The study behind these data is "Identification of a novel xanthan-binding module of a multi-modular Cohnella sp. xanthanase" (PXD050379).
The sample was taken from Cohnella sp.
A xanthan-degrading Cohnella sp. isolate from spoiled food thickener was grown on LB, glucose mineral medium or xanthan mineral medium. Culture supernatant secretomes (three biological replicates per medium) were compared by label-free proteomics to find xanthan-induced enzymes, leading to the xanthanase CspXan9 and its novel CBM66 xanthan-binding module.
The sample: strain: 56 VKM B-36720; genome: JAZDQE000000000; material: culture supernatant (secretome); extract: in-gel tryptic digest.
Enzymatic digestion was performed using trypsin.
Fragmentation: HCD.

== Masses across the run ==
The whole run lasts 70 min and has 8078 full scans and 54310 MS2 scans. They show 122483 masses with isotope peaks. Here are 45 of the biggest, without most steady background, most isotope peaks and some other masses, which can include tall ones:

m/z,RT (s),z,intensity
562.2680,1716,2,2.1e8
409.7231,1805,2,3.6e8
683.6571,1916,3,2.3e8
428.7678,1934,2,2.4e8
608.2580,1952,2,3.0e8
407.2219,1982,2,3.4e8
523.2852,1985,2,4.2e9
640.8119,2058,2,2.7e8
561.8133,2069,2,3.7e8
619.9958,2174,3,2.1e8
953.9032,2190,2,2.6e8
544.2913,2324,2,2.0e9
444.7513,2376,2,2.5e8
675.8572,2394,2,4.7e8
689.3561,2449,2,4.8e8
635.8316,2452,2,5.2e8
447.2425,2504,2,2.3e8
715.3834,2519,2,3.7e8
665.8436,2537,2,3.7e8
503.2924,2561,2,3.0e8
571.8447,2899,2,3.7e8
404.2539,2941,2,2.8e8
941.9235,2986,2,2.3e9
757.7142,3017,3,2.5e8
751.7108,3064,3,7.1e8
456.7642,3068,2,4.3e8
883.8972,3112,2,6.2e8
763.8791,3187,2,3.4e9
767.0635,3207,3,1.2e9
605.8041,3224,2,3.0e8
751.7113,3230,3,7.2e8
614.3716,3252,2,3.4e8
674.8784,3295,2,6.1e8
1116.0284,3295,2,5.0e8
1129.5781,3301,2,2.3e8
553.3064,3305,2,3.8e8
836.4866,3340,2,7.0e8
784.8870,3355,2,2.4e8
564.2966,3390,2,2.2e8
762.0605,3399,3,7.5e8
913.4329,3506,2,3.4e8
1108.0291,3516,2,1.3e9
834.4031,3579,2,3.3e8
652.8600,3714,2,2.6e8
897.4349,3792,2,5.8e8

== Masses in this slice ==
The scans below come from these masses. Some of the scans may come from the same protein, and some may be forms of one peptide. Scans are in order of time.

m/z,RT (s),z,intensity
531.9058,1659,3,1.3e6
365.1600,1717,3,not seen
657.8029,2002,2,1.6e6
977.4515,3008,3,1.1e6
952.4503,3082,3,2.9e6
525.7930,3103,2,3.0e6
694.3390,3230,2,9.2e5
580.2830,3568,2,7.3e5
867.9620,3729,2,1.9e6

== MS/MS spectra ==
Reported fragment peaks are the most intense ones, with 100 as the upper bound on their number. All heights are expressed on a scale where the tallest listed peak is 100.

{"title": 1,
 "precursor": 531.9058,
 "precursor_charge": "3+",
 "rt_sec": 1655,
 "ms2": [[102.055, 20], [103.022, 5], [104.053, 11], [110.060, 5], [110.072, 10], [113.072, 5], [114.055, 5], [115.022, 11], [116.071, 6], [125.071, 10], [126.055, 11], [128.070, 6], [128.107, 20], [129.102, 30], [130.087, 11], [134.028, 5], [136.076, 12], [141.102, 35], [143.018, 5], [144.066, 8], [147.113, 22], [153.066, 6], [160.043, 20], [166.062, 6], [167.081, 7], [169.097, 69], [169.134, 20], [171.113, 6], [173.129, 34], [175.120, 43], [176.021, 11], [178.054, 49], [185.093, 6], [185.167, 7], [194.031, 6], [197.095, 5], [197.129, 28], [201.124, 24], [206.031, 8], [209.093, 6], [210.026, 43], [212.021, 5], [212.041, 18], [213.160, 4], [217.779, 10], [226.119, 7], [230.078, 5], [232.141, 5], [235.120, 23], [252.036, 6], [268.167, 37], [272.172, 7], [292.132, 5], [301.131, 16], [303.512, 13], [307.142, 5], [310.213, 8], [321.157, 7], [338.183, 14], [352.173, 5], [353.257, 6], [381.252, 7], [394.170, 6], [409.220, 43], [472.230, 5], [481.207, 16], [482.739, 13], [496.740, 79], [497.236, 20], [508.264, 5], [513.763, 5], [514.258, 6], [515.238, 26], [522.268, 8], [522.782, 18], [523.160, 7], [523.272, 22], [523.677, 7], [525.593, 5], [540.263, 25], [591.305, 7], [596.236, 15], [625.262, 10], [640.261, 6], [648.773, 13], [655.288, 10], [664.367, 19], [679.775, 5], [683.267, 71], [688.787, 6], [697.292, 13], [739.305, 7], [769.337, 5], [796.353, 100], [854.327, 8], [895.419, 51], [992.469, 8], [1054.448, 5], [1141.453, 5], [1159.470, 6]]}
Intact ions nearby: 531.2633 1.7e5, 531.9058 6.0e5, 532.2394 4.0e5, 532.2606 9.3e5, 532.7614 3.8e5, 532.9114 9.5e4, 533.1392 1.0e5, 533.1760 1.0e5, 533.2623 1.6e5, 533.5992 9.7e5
Match: VTPHSTSDNDMAYR (99%)
Source protein: 2-oxoisovalerate dehydrogenase subunit alpha (KB449_10440, A0ABT6TGF2, Cohnella hashimotonis)
Assigned peaks: y1 175.12, y3 409.22, a2 173.13, y4 540.26, b2 201.12, y2 338.18, y11++ 648.77, y12++ 697.29, Imm-Y 136.08, Imm-M 104.05, Imm-H 110.07, y5 655.29, b5 522.27, y13-NH3++ 739.31, y2-NH3 321.16, y10 1159.47, y11-NH3++ 640.26, y12-NH3++ 688.79, b10 1054.45, y6 769.34, y10-H2O 1141.45

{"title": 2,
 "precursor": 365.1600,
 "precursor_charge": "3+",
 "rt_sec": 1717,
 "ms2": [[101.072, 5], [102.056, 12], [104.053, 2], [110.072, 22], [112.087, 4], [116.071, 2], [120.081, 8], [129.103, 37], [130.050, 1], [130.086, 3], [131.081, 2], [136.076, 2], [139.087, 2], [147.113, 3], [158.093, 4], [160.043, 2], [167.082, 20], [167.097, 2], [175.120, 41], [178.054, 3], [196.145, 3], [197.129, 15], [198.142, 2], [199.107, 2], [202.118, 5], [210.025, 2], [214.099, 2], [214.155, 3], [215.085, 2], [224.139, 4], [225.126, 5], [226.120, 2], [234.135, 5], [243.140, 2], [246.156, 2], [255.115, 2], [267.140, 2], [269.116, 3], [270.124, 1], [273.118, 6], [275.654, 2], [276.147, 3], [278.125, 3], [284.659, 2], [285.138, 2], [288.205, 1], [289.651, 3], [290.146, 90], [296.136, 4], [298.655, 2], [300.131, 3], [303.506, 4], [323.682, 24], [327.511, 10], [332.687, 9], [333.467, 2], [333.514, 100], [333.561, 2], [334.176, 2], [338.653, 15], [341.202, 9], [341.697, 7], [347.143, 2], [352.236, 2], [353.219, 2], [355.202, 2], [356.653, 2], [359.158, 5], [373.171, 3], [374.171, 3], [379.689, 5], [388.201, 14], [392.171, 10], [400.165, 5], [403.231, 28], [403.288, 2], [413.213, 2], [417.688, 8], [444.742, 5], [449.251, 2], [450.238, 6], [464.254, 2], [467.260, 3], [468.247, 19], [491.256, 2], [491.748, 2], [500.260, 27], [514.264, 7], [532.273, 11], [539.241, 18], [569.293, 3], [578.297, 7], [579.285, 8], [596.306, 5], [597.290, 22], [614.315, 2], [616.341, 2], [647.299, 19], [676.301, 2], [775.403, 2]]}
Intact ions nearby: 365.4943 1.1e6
Match: QMSAHFGC[Carbamidomethyl]R (99%)
Source protein: 2-oxoisovalerate dehydrogenase subunit alpha (KB449_10440, A0ABT6TGF2, Cohnella hashimotonis)
Assigned peaks: y1 175.12, Imm-H 110.07, y4 539.24, y5++ 338.65, y3 392.17, y7++ 417.69, Imm-F 120.08, a1 101.07, b4-H2O 400.17, parent-H2O+++ 359.16, Imm-R-NH3 112.09, y1-NH3 158.09, y6++ 374.17, b5-H2O++ 269.12, b5++ 278.13, y5 676.30, b3 347.14, Imm-M 104.05, y4++ 270.12

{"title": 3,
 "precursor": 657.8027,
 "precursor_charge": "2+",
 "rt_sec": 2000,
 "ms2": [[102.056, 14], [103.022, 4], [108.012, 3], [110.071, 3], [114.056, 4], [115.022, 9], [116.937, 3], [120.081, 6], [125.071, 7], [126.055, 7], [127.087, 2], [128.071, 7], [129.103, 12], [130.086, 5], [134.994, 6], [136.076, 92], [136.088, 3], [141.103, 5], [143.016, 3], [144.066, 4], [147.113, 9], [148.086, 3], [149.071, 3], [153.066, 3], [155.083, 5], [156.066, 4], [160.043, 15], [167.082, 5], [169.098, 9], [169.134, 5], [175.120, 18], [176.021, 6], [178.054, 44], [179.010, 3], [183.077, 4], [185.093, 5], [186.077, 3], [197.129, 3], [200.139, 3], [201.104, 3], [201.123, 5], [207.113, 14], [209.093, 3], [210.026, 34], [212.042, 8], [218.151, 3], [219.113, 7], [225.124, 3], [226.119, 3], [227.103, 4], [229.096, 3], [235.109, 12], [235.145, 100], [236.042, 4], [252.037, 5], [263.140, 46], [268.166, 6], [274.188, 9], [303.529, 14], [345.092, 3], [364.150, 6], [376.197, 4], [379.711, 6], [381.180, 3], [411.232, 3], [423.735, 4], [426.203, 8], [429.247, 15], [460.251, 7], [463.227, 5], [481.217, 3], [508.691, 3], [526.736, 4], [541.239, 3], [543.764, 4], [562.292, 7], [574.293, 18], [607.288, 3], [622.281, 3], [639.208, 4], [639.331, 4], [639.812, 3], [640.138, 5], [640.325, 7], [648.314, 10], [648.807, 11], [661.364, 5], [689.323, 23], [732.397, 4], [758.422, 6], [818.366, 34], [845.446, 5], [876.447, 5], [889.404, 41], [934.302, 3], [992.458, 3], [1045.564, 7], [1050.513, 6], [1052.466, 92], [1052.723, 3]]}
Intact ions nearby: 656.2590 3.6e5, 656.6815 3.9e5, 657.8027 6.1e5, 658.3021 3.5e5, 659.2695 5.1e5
Match: YVYAEDNGEVR (99%)
Source protein: 2-oxoisovalerate dehydrogenase subunit alpha (KB449_10440, A0ABT6TGF2, Cohnella hashimotonis)
Assigned peaks: a2 235.15, Imm-Y 136.08, y9 1052.47, b2 263.14, y8 889.40, y7 818.37, y6 689.32, y5 574.29, y1 175.12, Imm-E 102.06, internal YA-CO 207.11, internal YA 235.11, y2 274.19, b3 426.20, y4 460.25, internal YAE 364.15, y9++ 526.74

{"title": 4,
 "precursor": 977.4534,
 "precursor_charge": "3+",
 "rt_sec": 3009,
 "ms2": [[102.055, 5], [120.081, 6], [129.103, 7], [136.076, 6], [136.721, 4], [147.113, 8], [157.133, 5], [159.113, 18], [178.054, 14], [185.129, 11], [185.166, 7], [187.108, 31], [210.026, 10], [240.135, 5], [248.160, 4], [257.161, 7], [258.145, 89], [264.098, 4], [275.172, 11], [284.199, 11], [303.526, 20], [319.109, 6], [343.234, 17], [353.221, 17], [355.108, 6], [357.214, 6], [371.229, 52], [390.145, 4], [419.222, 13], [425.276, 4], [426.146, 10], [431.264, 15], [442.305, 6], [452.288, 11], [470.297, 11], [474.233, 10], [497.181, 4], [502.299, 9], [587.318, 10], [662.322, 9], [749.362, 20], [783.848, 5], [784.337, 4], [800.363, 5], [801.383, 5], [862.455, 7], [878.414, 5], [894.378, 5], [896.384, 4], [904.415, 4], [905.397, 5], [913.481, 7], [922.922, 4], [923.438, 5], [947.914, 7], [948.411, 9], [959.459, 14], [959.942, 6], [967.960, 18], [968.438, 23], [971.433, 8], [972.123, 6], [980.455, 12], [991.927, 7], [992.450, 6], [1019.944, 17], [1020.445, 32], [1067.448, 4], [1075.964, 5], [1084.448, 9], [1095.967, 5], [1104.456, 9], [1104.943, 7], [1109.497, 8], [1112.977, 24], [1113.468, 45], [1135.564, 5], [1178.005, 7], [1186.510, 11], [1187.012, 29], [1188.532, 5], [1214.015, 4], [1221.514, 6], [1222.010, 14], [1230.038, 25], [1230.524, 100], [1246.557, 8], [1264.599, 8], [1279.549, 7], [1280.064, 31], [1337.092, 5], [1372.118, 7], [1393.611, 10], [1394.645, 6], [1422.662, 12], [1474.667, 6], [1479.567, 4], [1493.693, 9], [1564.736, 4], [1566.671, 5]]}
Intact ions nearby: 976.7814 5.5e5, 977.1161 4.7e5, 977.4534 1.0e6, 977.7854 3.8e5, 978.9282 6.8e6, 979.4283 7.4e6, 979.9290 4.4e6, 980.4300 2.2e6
Match: SVAIVSFGEGSSNQGDFHEGC[Carbamidomethyl]NFAGVQK isolated at M+2 (95%)
Source protein: 2-oxoisovalerate dehydrogenase subunit alpha (KB449_10440, A0ABT6TGF2, Cohnella hashimotonis)
Assigned peaks: b3 258.15, b4 371.23, y19++ isotope 1020.45, b2 187.11, y22++ isotope 1187.01, y23++ 1230.04, y21++ 1112.98, a2 159.11, b4-H2O 353.22, y19++ 1019.94, a4 343.23, y4 431.26, y23-NH3++ isotope 1222.01, y9 980.46, y22++ 1186.51, b5-H2O 452.29, b5 470.30, y2 275.17, internal VAI 284.20, y12 1393.61, y17++ isotope 948.41, y20++ 1084.45, y21-NH3++ 1104.46, y5 502.30, y10 1109.50, y11 1246.56, y1 147.11, y22-NH3++ 1178.01, y24++ 1279.55, y2-H2O 257.16, y1-H2O 129.10, y17++ 947.91, a5 442.31, Imm-F 120.08, y3-NH3 357.21, y23-NH3++ 1221.51, y20-NH3++ 1075.96, Imm-E 102.06, b3-H2O 240.14, y8 923.44, b23++ 1214.02

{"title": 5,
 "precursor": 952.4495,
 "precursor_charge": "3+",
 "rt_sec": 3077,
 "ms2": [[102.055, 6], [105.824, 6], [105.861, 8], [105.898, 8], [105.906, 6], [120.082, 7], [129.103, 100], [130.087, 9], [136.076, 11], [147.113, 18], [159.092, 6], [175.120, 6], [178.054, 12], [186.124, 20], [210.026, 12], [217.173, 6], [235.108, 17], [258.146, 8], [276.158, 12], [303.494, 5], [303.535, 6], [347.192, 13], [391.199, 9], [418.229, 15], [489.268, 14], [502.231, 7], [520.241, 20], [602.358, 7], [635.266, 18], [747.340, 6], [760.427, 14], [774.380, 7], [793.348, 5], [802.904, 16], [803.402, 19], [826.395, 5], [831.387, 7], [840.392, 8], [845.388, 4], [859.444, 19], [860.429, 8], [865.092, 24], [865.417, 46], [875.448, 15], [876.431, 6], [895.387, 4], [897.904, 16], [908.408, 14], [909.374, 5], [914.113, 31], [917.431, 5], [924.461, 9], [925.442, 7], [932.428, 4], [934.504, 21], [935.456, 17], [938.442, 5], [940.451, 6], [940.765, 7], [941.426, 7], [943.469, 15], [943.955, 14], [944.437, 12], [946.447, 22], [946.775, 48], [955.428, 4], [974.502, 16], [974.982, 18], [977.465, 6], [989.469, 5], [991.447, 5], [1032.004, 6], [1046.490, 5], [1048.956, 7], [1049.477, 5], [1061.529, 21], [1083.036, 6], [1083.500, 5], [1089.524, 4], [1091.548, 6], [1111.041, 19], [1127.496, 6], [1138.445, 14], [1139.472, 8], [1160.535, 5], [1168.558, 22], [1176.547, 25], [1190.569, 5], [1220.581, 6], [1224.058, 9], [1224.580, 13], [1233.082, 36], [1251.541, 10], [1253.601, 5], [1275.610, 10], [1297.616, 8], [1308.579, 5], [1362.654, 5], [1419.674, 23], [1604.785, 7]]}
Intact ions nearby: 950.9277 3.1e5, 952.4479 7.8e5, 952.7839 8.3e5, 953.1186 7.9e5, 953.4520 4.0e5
Match: none found

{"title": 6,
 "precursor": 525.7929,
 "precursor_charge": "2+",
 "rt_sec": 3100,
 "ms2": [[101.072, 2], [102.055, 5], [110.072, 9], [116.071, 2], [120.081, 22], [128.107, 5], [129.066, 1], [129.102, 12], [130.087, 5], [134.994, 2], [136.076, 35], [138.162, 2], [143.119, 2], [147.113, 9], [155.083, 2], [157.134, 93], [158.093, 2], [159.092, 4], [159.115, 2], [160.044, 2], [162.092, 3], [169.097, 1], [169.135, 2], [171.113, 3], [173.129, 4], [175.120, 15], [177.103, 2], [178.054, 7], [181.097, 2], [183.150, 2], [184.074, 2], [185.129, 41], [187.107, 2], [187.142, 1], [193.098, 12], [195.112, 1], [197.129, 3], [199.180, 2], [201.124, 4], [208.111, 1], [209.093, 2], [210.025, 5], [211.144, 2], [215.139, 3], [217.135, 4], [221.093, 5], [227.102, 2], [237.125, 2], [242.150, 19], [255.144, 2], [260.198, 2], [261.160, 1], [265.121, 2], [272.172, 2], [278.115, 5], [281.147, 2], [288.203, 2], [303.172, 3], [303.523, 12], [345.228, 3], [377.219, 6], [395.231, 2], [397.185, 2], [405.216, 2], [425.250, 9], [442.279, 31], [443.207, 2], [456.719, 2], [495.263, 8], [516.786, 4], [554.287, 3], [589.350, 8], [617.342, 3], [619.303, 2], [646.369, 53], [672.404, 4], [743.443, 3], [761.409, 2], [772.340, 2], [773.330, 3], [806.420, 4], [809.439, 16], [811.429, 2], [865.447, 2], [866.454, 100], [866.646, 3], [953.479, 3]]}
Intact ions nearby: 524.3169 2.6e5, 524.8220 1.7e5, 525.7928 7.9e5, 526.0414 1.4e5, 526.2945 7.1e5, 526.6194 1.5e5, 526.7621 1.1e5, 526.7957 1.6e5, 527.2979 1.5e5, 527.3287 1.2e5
Match: ALGYGFPGIR (99%)
Source protein: 2-oxoisovalerate dehydrogenase subunit alpha (KB449_10440, A0ABT6TGF2, Cohnella hashimotonis)
Assigned peaks: y8 866.45, a2 157.13, y6 646.37, b2 185.13, Imm-Y 136.08, y4 442.28, Imm-F 120.08, b3 242.15, y7 809.44, y1 175.12, internal GY-CO 193.10, y4-NH3 425.25, y5 589.35, a4 377.22, internal GYG 278.12, internal GY 221.09, parent-H2O++ 516.79, internal LG 171.11, y3 345.23, y1-NH3 158.09, y2 288.20, b4 405.22, internal PG 155.08, internal LG-CO 143.12

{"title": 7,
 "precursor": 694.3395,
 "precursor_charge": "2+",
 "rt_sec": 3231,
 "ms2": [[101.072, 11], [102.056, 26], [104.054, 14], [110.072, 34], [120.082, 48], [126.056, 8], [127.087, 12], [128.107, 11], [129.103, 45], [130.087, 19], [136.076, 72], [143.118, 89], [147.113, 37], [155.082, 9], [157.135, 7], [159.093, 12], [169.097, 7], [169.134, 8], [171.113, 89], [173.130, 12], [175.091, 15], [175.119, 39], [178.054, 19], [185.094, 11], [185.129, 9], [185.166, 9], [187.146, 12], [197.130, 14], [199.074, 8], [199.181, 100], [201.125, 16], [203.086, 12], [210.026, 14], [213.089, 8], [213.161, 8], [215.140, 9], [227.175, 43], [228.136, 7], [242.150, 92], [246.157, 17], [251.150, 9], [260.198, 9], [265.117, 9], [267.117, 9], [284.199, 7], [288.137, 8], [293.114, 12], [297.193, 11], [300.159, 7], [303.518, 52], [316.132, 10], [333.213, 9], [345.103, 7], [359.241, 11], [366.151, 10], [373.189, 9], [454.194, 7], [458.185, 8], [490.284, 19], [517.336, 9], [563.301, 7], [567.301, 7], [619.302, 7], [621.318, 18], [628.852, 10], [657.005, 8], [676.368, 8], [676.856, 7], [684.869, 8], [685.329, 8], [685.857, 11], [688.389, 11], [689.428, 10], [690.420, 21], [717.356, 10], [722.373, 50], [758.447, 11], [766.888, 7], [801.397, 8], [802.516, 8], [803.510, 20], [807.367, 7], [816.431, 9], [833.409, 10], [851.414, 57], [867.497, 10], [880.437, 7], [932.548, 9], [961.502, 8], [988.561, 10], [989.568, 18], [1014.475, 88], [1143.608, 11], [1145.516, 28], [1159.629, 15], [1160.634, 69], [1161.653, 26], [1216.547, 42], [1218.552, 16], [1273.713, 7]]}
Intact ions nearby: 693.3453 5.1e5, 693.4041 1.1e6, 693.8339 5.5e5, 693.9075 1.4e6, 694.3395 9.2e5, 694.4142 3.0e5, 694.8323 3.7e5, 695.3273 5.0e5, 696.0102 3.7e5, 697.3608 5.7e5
Match: AVAMYETMMLAR isolated at M+1 (99%)
Source protein: 2-oxoisovalerate dehydrogenase subunit alpha (KB449_10440, A0ABT6TGF2, Cohnella hashimotonis)
Assigned peaks: b3 242.15, b2 171.11, a2 143.12, y8 1014.48, Imm-Y 136.08, y7 851.41, y6 722.37, y10 1216.55, y1 175.12, y9 1145.52, Imm-E 102.06, y4 490.28, y5 621.32, y2 246.16, Imm-M 104.05, y3 359.24, internal AMY 366.15, y7-H2O 833.41, b4 373.19, parent-NH3++ 685.33

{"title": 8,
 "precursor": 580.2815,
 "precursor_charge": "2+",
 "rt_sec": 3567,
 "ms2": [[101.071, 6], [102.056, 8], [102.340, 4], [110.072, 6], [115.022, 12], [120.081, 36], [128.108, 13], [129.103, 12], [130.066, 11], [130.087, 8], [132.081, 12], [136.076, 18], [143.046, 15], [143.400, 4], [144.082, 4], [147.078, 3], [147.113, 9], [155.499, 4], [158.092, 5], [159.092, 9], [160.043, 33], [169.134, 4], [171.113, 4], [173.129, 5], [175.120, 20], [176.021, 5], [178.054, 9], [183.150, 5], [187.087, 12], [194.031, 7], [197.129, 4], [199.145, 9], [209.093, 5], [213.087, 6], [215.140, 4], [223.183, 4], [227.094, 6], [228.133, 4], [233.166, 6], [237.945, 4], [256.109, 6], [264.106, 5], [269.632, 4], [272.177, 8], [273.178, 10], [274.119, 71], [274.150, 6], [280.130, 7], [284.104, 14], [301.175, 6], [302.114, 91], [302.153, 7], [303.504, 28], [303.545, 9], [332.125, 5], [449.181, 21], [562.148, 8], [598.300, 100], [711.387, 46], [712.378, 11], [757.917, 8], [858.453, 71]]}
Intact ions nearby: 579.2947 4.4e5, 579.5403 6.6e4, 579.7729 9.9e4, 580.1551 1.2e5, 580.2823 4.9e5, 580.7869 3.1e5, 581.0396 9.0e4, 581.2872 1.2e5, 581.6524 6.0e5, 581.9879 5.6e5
Match: DWFLPYYR (60%)
Source protein: 2-oxoisovalerate dehydrogenase subunit alpha (KB449_10440, A0ABT6TGF2, Cohnella hashimotonis), if the peptide is right
Assigned peaks: y4 598.30, b2 302.11, y6 858.45, a2 274.12, y5 711.39, Imm-F 120.08, b3 449.18, y1 175.12, Imm-Y 136.08, b2-H2O 284.10, Imm-W 159.09, y1-NH3 158.09

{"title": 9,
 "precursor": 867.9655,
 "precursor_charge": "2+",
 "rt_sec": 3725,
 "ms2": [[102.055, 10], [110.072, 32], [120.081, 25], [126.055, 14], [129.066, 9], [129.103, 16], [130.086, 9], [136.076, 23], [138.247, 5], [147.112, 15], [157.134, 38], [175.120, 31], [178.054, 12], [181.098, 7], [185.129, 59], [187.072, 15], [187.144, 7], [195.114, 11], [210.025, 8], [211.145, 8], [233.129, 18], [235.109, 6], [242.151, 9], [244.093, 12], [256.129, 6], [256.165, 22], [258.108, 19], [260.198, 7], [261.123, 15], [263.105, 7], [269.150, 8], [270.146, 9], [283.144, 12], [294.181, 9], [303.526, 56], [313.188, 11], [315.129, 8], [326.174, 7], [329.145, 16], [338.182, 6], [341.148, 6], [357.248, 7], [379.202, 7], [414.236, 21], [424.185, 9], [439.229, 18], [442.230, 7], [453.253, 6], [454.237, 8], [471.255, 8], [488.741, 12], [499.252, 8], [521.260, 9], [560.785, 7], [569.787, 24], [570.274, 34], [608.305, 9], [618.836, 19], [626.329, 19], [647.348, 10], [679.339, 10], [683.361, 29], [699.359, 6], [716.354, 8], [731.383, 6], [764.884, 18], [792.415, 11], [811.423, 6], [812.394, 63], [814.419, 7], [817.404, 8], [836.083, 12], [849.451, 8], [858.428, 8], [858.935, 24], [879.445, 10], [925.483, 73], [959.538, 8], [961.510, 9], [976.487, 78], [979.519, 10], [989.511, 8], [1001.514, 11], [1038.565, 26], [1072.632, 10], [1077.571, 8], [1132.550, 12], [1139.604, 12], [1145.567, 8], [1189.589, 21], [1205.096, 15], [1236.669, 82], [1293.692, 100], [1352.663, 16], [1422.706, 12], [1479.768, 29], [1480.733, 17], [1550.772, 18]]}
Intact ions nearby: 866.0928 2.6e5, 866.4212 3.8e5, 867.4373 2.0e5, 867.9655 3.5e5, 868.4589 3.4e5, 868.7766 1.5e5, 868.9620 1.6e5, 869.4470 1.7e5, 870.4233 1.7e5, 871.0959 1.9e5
Match: ALAGEGPTLIEIMTYR (99%)
Source protein: 2-oxoisovalerate dehydrogenase subunit alpha (KB449_10440, A0ABT6TGF2, Cohnella hashimotonis)
Assigned peaks: y11 1293.69, y10 1236.67, y7 925.48, y6 812.39, b2 185.13, a2 157.13, y4 570.27, y1 175.12, y13 1479.77, y5 683.36, y8 1038.57, Imm-Y 136.08, b3 256.17, a5 414.24, internal AGE 258.11, y10++ 618.84, y3 439.23, internal GE 187.07, y9 1139.60, internal GEG 244.09, b4 313.19, b8-H2O 679.34, Imm-E 102.06, y11++ 647.35, internal LAG 242.15, internal AG 129.07, a6 471.26, b6 499.25, internal AGEG 315.13, b5 442.23, y13-H2O++ 731.38, internal GPT 256.13, y2 338.18, internal GEGP 341.15

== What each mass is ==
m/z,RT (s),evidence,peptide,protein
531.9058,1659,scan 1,VTPHSTSDNDMAYR,2-oxoisovalerate dehydrogenase subunit alpha (A0ABT6TGF2)
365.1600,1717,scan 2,QMSAHFGC[Carbamidomethyl]R,2-oxoisovalerate dehydrogenase subunit alpha (A0ABT6TGF2)
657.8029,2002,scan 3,YVYAEDNGEVR,2-oxoisovalerate dehydrogenase subunit alpha (A0ABT6TGF2)
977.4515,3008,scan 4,SVAIVSFGEGSSNQGDFHEGC[Carbamidomethyl]NFAGVQK isolated at M+2,2-oxoisovalerate dehydrogenase subunit alpha (A0ABT6TGF2)
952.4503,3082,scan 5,no label,-
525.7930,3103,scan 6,ALGYGFPGIR,2-oxoisovalerate dehydrogenase subunit alpha (A0ABT6TGF2)
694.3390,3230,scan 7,AVAMYETMMLAR isolated at M+1,2-oxoisovalerate dehydrogenase subunit alpha (A0ABT6TGF2)
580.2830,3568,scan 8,DWFLPYYR (uncertain),"2-oxoisovalerate dehydrogenase subunit alpha (A0ABT6TGF2), if the peptide is right"
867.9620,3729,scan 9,ALAGEGPTLIEIMTYR,2-oxoisovalerate dehydrogenase subunit alpha (A0ABT6TGF2)

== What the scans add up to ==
- Scans 1, 2, 3, 4, 6, 7 and 9: 7 peptides of 2-oxoisovalerate dehydrogenase subunit alpha (KB449_10440, A0ABT6TGF2, Cohnella hashimotonis). These scans cover residues 23-34, 113-121, 153-180, 210-219, 239-268 and 332-342 of its 342 residues. Scan 8 may belong here too.